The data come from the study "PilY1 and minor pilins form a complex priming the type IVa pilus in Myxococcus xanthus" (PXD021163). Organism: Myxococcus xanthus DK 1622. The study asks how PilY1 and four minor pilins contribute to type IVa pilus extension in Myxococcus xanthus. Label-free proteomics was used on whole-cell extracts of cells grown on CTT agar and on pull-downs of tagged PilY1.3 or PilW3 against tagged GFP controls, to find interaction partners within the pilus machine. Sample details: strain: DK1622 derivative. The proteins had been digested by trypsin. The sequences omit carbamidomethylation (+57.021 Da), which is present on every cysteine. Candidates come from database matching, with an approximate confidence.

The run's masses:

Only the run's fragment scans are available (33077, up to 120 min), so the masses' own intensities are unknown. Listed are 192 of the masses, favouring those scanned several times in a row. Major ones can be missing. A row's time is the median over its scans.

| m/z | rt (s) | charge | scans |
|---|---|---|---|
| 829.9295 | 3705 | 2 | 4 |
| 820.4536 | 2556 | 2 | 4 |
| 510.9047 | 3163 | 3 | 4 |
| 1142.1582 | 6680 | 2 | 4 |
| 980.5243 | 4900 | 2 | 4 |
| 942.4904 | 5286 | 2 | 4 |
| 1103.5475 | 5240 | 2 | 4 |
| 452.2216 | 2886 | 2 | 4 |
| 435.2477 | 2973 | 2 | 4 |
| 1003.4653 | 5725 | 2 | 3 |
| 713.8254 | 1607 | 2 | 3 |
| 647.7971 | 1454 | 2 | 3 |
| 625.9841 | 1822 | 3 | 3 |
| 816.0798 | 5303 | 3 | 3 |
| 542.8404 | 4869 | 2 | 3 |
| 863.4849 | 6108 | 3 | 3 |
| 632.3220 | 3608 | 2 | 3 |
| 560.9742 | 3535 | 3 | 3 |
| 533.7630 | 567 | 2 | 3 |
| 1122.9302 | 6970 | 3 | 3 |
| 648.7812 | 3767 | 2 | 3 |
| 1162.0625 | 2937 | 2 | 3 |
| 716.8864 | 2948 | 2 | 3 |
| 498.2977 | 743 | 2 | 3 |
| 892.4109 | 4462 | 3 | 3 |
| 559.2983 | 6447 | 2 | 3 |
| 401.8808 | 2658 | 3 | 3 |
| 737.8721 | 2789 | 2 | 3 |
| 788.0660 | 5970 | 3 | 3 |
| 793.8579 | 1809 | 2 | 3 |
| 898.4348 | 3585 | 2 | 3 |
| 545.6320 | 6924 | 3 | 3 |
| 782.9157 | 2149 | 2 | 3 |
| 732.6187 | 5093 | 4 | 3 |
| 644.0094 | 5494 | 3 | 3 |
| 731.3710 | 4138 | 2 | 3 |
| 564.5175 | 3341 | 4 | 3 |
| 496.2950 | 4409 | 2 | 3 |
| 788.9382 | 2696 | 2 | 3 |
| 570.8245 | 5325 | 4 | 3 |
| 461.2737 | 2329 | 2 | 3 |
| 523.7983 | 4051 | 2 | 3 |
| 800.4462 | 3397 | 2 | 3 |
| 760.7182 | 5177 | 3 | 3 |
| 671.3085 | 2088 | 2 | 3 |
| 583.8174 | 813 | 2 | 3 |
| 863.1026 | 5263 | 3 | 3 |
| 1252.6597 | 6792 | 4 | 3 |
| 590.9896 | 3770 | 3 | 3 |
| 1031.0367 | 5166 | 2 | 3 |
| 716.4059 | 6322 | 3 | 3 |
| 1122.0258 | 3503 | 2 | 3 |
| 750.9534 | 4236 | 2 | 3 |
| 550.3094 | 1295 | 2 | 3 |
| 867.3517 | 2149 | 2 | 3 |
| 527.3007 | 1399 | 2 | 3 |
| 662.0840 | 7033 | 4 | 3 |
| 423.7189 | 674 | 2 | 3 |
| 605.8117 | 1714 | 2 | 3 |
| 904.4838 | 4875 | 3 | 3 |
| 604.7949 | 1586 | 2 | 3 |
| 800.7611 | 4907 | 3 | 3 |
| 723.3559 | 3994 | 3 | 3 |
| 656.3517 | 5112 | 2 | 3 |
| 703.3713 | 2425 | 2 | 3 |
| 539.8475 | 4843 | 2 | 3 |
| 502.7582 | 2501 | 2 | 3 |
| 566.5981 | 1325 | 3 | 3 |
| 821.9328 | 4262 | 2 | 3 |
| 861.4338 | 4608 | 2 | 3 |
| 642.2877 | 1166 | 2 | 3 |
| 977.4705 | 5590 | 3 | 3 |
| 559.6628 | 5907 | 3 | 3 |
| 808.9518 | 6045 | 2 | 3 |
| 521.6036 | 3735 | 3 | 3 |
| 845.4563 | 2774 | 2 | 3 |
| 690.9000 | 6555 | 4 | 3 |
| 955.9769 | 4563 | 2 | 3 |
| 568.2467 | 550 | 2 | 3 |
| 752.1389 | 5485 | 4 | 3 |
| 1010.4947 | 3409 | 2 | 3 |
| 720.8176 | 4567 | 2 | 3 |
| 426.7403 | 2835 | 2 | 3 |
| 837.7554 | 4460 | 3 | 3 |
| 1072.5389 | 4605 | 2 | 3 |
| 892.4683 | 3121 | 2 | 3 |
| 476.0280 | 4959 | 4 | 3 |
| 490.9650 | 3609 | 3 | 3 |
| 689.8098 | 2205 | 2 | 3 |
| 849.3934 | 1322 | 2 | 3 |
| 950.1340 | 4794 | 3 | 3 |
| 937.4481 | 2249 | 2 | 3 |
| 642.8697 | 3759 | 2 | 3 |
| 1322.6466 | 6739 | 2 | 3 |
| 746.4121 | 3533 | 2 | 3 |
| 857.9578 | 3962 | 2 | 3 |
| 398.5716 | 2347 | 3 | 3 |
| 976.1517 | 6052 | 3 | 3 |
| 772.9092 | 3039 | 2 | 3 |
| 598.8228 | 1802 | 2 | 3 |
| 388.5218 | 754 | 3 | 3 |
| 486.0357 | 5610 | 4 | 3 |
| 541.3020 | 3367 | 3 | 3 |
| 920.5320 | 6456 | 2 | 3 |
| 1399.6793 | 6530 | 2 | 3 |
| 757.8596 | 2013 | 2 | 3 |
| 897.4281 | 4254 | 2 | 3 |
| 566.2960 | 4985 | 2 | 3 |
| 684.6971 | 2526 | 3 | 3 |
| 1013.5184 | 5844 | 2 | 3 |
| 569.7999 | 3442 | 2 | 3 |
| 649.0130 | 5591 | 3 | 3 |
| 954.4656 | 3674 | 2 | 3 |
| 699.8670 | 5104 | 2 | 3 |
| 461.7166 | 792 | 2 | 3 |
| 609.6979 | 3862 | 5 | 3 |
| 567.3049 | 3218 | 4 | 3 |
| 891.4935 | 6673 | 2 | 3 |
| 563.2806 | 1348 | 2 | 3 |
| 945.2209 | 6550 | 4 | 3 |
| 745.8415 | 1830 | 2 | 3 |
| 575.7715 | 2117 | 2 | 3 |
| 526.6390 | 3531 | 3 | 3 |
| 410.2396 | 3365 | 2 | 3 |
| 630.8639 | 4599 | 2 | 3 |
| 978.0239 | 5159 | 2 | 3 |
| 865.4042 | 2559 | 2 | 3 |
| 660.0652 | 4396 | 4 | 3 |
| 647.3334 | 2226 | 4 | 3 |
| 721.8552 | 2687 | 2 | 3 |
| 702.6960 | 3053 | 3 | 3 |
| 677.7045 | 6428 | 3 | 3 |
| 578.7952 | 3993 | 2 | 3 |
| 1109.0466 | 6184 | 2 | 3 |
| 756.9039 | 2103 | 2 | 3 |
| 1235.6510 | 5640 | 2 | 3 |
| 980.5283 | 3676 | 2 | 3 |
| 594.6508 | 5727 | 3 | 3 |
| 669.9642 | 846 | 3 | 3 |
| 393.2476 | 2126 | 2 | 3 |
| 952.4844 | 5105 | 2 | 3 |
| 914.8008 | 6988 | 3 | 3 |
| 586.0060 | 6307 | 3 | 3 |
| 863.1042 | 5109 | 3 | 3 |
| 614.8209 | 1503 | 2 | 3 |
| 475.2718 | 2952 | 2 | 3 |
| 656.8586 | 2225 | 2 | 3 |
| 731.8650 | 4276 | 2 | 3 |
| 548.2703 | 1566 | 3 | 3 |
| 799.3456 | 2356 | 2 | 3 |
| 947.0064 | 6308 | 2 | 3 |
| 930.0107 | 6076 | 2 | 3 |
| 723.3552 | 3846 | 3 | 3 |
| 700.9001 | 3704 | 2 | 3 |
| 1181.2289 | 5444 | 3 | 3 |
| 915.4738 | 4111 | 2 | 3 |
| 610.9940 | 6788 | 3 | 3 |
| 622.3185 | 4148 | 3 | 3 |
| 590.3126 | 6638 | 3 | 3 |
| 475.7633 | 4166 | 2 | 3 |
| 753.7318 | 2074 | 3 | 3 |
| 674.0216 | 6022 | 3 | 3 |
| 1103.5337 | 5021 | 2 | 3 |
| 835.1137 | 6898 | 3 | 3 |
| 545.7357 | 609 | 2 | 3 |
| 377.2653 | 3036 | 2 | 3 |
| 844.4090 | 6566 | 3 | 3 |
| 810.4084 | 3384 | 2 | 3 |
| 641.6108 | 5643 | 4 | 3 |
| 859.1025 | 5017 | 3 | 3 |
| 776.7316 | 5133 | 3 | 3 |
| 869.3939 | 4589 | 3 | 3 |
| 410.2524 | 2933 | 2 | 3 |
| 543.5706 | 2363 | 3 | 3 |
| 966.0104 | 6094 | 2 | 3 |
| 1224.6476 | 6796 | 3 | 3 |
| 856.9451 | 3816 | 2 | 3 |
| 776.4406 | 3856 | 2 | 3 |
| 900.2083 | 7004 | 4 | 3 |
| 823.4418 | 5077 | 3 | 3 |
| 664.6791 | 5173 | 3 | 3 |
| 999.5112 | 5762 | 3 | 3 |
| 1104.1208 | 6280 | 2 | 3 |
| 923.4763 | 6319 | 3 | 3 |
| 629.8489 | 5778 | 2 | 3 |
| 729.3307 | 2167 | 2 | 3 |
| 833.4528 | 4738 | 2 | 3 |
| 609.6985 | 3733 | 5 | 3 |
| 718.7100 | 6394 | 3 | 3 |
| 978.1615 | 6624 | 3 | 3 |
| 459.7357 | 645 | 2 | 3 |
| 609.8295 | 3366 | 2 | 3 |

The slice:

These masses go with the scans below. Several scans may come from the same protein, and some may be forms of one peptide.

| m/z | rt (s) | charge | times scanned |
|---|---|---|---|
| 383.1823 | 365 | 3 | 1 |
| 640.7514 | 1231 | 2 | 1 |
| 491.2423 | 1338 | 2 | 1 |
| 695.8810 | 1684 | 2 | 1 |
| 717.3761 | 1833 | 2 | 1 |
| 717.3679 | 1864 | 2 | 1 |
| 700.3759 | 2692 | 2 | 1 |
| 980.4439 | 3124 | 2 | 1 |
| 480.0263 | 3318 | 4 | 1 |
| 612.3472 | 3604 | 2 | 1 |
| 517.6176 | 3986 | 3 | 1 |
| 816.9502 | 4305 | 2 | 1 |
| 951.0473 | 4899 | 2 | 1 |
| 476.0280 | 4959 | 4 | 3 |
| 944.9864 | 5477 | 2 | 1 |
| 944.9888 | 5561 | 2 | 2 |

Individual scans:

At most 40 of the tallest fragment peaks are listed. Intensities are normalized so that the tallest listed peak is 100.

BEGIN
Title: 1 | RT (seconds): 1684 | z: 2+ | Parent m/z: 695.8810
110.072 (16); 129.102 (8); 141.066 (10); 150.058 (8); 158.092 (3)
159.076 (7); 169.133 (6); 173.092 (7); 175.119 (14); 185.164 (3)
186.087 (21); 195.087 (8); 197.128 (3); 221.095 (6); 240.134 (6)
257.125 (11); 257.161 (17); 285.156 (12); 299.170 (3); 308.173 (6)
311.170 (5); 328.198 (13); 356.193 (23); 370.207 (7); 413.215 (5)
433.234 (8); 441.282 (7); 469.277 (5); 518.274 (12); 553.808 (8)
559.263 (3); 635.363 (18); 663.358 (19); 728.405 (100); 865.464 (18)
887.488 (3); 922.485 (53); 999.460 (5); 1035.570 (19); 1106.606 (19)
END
Suggested sequence: GGAVALGHPIGASGAR
Confidence: 0.99
Annotated peaks:
110.07	immonium H
141.07	int. AS-H2O
158.09	a3
159.08	int. AS
175.12	y1
186.09	b3
195.09	int. GH
257.16	a4
285.16	b4
299.17	int. GAVA
308.17	int. LGH
328.20	a5
356.19	b5
433.23	y9++
441.28	a6
469.28	b6
518.27	y6
553.81	y12++
635.36	a8
663.36	b8
728.41	y8
865.46	y9
922.49	y10
1035.57	y11
1106.61	y12

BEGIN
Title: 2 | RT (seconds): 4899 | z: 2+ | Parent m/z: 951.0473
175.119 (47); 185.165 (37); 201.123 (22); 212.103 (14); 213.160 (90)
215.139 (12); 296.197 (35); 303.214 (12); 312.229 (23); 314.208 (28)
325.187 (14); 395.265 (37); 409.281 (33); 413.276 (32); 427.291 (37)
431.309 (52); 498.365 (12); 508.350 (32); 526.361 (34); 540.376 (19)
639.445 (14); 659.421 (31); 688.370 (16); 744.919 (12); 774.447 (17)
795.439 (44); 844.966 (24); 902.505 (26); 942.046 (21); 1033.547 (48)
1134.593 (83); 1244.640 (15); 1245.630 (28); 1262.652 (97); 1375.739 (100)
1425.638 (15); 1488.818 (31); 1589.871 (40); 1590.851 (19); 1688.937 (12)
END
Suggested sequence: VLVTLLQTMQDLDKKR
Confidence: 0.99
Annotated peaks:
175.12	y1
185.17	a2
201.12	int. VT
213.16	b2
215.14	int. TL
296.20	int. LVT-H2O
303.21	y2
312.23	b3
314.21	int. LVT
395.27	b4-H2O
413.28	b4
427.29	int. LVTL
431.31	y3
498.37	a5
508.35	b5-H2O
526.36	b5
639.45	b6
659.42	y5
688.37	y11++
744.92	y12++
774.45	y6
795.44	y13++
844.97	y14++
902.51	y7
942.05	p-H2O++
1033.55	y8
1134.59	y9
1244.64	y10-H2O
1245.63	y10-NH3
1262.65	y10
1375.74	y11
1488.82	y12
1589.87	y13
1688.94	y14

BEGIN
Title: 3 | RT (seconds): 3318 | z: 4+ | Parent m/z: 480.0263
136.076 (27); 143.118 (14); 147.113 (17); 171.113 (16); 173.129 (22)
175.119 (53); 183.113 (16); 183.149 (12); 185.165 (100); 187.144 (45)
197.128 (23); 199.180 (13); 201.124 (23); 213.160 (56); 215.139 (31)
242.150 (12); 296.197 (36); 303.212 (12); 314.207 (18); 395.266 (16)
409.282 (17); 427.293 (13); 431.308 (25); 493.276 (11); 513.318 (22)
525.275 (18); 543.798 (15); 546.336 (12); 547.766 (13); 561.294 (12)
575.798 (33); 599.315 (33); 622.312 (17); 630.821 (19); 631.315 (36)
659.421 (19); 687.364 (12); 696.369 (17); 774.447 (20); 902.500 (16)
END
Compared with scan 2, the neutral mass is about 16.00 Da heavier. The peaks in common include scan 2's b2, y1, y2, y3, y5, y6 and y7. Moved by the same mass, divided by the ion's charge: that scan's y11++ to 696.37.
Suggested sequence: VLVTLLQTM(+15.99)QDLDKKR
Confidence: 0.98
Annotated peaks:
173.13	int. VT-CO
175.12	y1
183.11	int. VT-H2O
185.17	a2
187.14	int. TL-CO
197.13	int. TL-H2O
201.12	int. VT
213.16	b2
215.14	int. TL
242.15	int. LQ
296.20	int. LVT-H2O
303.21	y2
314.21	int. LVT
395.27	b4-H2O
427.29	int. LVTL
431.31	y3
493.28	y8-CH4SO++
525.28	y8++
543.80	y9-CH4SO++
546.34	y4
575.80	y9++
630.82	y10-H2O++
631.32	y10-NH3++
659.42	y5
687.36	y11-H2O++
696.37	y11++
774.45	y6
902.50	y7

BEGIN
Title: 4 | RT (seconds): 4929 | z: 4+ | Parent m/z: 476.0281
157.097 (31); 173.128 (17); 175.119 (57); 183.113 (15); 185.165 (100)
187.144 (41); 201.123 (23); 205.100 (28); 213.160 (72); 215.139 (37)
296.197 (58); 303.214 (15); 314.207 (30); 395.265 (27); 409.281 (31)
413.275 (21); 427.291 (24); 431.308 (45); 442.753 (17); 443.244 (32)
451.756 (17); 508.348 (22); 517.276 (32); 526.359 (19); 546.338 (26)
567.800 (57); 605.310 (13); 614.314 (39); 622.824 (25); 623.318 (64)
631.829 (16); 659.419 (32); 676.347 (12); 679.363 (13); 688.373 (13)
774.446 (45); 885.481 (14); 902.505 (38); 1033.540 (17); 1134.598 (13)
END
The same neutral mass as scan 2, in a different charge state and at about the same time. The peaks in common include scan 2's y2, y3, y5, y6, y7, y8, y9 and y11++.
Suggested sequence: VLVTLLQTMQDLDKKR
Confidence: 0.98
Annotated peaks:
173.13	int. VT-CO
175.12	y1
183.11	int. VT-H2O
185.17	a2
187.14	int. TL-CO
201.12	int. VT
213.16	b2
215.14	int. TL
296.20	int. LVT-H2O
303.21	y2
314.21	int. LVT
395.27	b4-H2O
413.28	b4
427.29	int. LVTL
431.31	y3
442.75	y7-H2O++
443.24	y7-NH3++
451.76	y7++
508.35	b5-H2O
517.28	y8++
526.36	b5
546.34	y4
567.80	y9++
622.82	y10-H2O++
623.32	y10-NH3++
631.83	y10++
659.42	y5
679.36	y11-H2O++
688.37	y11++
774.45	y6
885.48	y7-NH3
902.51	y7
1033.54	y8
1134.60	y9

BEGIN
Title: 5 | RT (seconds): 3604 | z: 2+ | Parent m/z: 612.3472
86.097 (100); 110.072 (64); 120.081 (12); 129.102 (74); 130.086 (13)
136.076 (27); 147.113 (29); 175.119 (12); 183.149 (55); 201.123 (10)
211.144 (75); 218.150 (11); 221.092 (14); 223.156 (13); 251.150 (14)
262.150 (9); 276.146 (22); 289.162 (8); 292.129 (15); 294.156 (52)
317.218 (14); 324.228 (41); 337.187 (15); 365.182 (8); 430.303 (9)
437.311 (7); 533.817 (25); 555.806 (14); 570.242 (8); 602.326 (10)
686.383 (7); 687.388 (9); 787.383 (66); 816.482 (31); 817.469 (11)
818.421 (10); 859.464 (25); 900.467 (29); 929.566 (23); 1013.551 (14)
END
Suggested sequence: LPILPDEVEAK
Confidence: 0.98
Annotated peaks:
86.10	immonium L/I
129.10	y1-H2O
130.09	y1-NH3
147.11	y1
183.15	a2
201.12	y2-NH3
211.14	b2
218.15	y2
324.23	b3
437.31	b4
555.81	y10++
570.24	int. PDEVE
787.38	y7
900.47	y8
1013.55	y9

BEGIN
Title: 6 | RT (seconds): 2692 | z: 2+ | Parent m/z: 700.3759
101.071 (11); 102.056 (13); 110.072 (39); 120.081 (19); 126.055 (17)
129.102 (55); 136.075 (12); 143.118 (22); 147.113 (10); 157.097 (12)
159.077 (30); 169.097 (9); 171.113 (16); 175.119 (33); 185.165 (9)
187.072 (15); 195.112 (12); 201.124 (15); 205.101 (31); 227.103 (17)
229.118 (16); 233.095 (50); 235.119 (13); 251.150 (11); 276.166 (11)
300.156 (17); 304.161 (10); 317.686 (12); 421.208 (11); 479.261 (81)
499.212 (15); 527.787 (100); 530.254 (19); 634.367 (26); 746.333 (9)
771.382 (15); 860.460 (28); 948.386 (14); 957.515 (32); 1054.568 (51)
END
Suggested sequence: TMLPPPEPAPPPR
Confidence: 0.99
Annotated peaks:
102.06	immonium E
169.10	int. PA
175.12	y1
195.11	int. PP
205.10	a2
227.10	int. PE
233.10	b2
317.69	y6++
421.21	int. PPPE
479.26	y9++
527.79	y10++
634.37	y6
860.46	y8
957.52	y9
1054.57	y10

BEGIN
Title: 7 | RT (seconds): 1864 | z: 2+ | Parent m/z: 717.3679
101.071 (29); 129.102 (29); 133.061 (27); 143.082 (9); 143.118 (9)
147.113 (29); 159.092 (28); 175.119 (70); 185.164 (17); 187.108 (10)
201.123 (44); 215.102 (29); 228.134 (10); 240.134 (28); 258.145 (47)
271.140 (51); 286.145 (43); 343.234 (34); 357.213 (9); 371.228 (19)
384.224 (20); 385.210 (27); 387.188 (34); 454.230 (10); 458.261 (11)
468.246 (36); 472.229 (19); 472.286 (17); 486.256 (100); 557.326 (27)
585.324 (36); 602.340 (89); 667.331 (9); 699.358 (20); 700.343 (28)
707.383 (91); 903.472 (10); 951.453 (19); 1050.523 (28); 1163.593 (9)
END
Suggested sequence: AAQIVEDPGPPPSR
Confidence: 0.90
Annotated peaks:
101.07	immonium Q
143.08	b2
175.12	y1
271.14	b3
384.22	b4
707.38	y7
951.45	y9
1050.52	y10

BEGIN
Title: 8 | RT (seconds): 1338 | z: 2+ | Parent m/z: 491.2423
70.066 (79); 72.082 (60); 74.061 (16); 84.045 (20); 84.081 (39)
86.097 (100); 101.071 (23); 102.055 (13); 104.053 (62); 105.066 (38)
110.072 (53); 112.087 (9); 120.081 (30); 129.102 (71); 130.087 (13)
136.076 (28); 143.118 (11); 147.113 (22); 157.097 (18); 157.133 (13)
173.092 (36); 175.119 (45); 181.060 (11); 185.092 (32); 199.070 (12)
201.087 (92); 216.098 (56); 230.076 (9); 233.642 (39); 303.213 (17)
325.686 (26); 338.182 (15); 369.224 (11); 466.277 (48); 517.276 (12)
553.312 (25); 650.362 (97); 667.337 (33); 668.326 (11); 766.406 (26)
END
Suggested sequence: AEMPSPPPR
Confidence: 0.90
Annotated peaks:
70.07	immonium P
84.05	immonium E-H2O
102.06	immonium E
104.05	immonium M
112.09	immonium R-NH3
157.10	int. PS-CO
173.09	a2
175.12	y1
185.09	int. PS
201.09	b2
233.64	y4++
325.69	y6++
369.22	y3
466.28	y4
553.31	y5
650.36	y6

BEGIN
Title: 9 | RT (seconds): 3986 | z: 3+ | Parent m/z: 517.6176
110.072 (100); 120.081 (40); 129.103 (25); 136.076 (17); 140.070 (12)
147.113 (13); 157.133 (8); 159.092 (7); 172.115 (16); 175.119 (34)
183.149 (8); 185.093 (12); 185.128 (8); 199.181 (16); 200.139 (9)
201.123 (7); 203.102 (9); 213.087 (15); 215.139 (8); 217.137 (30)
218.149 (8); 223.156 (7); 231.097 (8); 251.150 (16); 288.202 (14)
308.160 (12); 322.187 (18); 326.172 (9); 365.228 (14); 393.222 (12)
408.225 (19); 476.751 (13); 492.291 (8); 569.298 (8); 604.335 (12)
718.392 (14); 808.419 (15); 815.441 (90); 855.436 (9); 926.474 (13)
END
Suggested sequence: ETIAALHPPEGFLR
Confidence: 0.99
Annotated peaks:
110.07	immonium H
120.08	immonium F
157.13	int. IA-CO
175.12	y1
185.13	int. IA
203.10	a2
213.09	b2-H2O
215.14	int. TI
223.16	int. LH-CO
231.10	b2
251.15	int. LH
288.20	y2
322.19	int. ALH
326.17	b3-H2O
393.22	int. AALH
408.23	y7++
476.75	y8++
492.29	y4
604.34	y11++
718.39	y6
815.44	y7

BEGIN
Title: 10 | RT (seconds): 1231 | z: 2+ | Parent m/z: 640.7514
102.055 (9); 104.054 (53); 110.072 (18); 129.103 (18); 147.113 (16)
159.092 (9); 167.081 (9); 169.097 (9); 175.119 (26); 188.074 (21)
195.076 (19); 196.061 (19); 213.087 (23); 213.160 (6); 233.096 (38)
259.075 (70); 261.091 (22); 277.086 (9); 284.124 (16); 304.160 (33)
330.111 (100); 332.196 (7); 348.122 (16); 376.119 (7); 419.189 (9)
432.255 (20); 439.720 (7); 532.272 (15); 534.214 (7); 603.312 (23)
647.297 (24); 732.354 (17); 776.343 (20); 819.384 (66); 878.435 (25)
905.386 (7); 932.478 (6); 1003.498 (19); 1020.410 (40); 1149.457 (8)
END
Suggested sequence: MEDEELDDER
Confidence: 0.99
Annotated peaks:
102.06	immonium E
104.05	immonium M
175.12	y1
233.10	a2
261.09	b2
304.16	y2
348.12	a3
376.12	b3
419.19	y3
534.21	y4
647.30	y5
776.34	y6
905.39	y7
1020.41	y8
1149.46	y9

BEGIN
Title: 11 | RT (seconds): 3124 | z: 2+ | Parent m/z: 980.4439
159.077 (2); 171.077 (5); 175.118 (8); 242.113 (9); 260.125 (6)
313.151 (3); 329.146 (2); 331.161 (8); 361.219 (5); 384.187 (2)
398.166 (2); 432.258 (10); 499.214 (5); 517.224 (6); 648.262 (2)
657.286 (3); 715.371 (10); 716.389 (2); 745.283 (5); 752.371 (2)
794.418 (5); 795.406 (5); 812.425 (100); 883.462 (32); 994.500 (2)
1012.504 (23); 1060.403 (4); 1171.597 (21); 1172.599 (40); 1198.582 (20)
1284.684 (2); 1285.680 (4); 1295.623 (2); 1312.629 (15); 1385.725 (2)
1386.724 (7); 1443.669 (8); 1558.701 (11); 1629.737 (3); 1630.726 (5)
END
Suggested sequence: TSAAADMNWEAPPGEASVR
Confidence: 0.99
Annotated peaks:
159.08	int. SA
171.08	b2-H2O
175.12	y1
242.11	b3-H2O
260.13	b3
313.15	b4-H2O
329.15	int. AAAD
331.16	b4
361.22	y3
384.19	b5-H2O
432.26	y4
499.21	b6-H2O
517.22	b6
648.26	b7
715.37	y7
745.28	b8-NH3
794.42	y8-H2O
795.41	y8-NH3
812.43	y8
883.46	y9
994.50	y10-H2O
1012.50	y10
1060.40	b10-NH3
1198.58	y11
1312.63	y12
1443.67	y13
1558.70	y14
1629.74	y15
Probable co-eluting peptide: EGGSATATIPTEQEEAVLR, 2+, precursor 979.99. Ions: y6 716.39, y10 1171.60, y11 1284.68, y12 1385.73

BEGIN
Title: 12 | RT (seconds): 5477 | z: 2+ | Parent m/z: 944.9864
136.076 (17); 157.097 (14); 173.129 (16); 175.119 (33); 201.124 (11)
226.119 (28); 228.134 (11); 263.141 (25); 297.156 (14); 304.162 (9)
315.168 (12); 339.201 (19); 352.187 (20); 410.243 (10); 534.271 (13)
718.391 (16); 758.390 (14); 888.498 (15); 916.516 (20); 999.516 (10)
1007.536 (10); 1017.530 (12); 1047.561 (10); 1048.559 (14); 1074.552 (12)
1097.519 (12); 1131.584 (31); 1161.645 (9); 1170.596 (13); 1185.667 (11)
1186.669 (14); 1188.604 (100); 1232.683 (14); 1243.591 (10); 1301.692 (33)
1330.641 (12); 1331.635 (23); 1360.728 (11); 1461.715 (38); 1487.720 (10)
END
Suggested sequence: GVASLCIGGGEGIALMVER
Confidence: 0.99
Annotated peaks:
157.10	b2
173.13	int. SL-CO
175.12	y1
201.12	int. SL
228.13	b3
297.16	b4-H2O
304.16	y2
315.17	b4
410.24	b5-H2O
534.27	y4
718.39	y6
758.39	b8
888.50	y8
1074.55	y10
1131.58	y11
1170.60	y12-H2O
1188.60	y12
1301.69	y13
1461.72	y14

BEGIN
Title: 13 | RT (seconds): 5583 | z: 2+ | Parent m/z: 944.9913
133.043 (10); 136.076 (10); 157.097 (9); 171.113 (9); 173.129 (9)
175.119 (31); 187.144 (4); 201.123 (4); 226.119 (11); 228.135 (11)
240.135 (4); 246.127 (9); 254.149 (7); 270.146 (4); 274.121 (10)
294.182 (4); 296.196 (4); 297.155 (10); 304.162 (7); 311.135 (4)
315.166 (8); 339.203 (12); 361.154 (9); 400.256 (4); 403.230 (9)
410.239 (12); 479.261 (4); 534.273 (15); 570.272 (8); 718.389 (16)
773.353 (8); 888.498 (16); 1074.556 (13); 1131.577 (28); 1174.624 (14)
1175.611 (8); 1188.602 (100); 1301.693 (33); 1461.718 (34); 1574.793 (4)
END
The same precursor as scan 12, but 2 min later. The peaks in common include that scan's y4, y6, y8, y10, y11, y12, y13 and y14.
Suggested sequence: GVASLCIGGGEGIALMVER
Confidence: 0.90
Annotated peaks:
133.04	immonium C(cam)
157.10	b2
171.11	int. VA
173.13	int. SL-CO
175.12	y1
201.12	int. SL
228.14	b3
246.13	int. LC-CO
274.12	int. LC
297.16	b4-H2O
304.16	y2
315.17	b4
361.15	int. SLC
403.23	y3
410.24	b5-H2O
534.27	y4
570.27	b6-H2O
718.39	y6
888.50	y8
1074.56	y10
1131.58	y11
1188.60	y12
1301.69	y13
1461.72	y14
1574.79	y15

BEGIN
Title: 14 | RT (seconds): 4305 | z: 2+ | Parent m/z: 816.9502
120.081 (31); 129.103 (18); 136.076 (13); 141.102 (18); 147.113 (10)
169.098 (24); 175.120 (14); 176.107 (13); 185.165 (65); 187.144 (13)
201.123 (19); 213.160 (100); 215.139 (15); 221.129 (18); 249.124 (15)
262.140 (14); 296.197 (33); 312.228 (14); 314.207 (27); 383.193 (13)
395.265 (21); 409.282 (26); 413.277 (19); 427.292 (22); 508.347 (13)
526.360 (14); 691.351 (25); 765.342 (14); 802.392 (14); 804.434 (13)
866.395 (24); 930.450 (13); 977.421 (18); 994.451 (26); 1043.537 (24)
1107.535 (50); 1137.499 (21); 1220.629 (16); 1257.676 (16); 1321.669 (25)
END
Compared with scan 3, this peptide measures about 284.19 Da lighter. Recurring here: that scan's b2. Shifted by that mass: scan 3's y3 to 147.11 (y1 here), y4 to 262.14 (y2 here).
Suggested sequence: VLVTLLQTM(+15.99)QDLDK
Confidence: 0.99
Annotated peaks:
129.10	y1-H2O
147.11	y1
185.17	a2
187.14	int. TL-CO
201.12	int. VT
213.16	b2
215.14	int. TL
262.14	y2
296.20	int. LVT-H2O
312.23	b3
314.21	int. LVT
395.27	b4-H2O
413.28	b4
427.29	int. LVTL
508.35	b5-H2O
526.36	b5
765.34	y6
802.39	y7-CH4SO
866.40	y7
930.45	y8-CH4SO
977.42	y8-NH3
994.45	y8
1043.54	y9-CH4SO
1107.54	y9
1220.63	y10
1257.68	y11-CH4SO
1321.67	y11

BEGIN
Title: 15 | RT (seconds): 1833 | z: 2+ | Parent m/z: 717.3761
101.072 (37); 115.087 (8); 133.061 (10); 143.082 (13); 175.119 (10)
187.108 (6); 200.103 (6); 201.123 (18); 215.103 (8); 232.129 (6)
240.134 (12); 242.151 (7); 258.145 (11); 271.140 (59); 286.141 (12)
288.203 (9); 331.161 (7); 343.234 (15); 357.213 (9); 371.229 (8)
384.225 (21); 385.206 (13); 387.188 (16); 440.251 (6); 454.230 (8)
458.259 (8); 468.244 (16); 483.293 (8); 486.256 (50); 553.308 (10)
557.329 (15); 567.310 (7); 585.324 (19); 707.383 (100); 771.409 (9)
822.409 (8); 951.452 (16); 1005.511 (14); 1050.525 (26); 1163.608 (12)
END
Same precursor as scan 7. The peaks in common include that scan's b2, b3, b4, y1, y7, y9 and y10.
Suggested sequence: AAQIVEDPGPPPSR
Confidence: 0.99
Annotated peaks:
101.07	immonium Q
115.09	a2
143.08	b2
175.12	y1
200.10	int. AQ
242.15	int. QI
271.14	b3
384.23	b4
483.29	b5
553.31	y5
707.38	y7
822.41	y8
951.45	y9
1050.53	y10
1163.61	y11

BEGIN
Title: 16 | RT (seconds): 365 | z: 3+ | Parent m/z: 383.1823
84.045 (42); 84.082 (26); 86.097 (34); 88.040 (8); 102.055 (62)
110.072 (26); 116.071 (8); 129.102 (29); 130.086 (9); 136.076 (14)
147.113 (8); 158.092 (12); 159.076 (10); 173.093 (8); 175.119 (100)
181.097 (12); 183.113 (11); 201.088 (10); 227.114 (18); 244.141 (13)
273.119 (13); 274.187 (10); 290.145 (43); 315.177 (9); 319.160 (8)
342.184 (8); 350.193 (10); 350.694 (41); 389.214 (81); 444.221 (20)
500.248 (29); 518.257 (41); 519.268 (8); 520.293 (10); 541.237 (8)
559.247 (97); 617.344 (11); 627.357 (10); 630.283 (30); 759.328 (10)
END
Suggested sequence: SRAEDAEVDR
Confidence: 0.99
Annotated peaks:
84.05	immonium E-H2O
88.04	immonium D
102.06	immonium E
158.09	b3++
173.09	int. AE-CO
175.12	y1
201.09	int. AE
227.11	b2-NH3
244.14	b2
273.12	y2-NH3
290.15	y2
315.18	b3
389.21	y3
444.22	b4
500.25	y4-H2O
518.26	y4
541.24	b5-H2O
559.25	b5
630.28	b6
759.33	b7

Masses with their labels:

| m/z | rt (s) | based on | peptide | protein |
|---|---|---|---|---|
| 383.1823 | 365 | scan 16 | SRAEDAEVDR | Serine/threonine protein kinase (Q1D968) |
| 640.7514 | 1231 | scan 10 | MEDEELDDER | Serine/threonine protein kinase (Q1D968) |
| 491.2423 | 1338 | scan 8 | AEMPSPPPR | Serine/threonine protein kinase (Q1D968) |
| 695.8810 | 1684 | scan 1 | GGAVALGHPIGASGAR | acetyl-CoA C-acetyltransferase (Q1D5V0) |
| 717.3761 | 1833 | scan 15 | AAQIVEDPGPPPSR | Serine/threonine protein kinase (Q1D968) |
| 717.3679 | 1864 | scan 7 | AAQIVEDPGPPPSR | Serine/threonine protein kinase (Q1D968) |
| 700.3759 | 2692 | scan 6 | TMLPPPEPAPPPR | Serine/threonine protein kinase (Q1D968) |
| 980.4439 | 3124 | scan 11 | TSAAADMNWEAPPGEASVR | Serine/threonine protein kinase (Q1D968) |
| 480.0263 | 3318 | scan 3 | VLVTLLQTM(+15.99)QDLDKKR | acetyl-CoA C-acetyltransferase (Q1D5V0) |
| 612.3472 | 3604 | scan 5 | LPILPDEVEAK | PilZ domain-containing protein (Q1D0H8) |
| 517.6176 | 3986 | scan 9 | ETIAALHPPEGFLR | Lipoprotein (Q1D8T4) |
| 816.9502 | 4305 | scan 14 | VLVTLLQTM(+15.99)QDLDK | acetyl-CoA C-acetyltransferase (Q1D5V0) |
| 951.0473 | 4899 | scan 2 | VLVTLLQTMQDLDKKR | acetyl-CoA C-acetyltransferase (Q1D5V0) |
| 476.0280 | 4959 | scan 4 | VLVTLLQTMQDLDKKR | acetyl-CoA C-acetyltransferase (Q1D5V0) |
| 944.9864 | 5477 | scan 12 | GVASLCIGGGEGIALMVER | acetyl-CoA C-acetyltransferase (Q1D5V0) |
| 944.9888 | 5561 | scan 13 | GVASLCIGGGEGIALMVER | acetyl-CoA C-acetyltransferase (Q1D5V0) |

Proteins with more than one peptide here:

- Scans 1, 2, 3, 4, 12, 13 and 14: 4 peptides of acetyl-CoA C-acetyltransferase (MXAN_3791, Q1D5V0). These scans cover residues 343-393 of its 393 residues.
- Scans 6, 7, 8, 10, 11, 15 and 16: 6 peptides of Serine/threonine protein kinase (MXAN_2586, Q1D968). These scans cover residues 344-362, 451-464, 478-500, 524-532 and 543-552 of its 762 residues.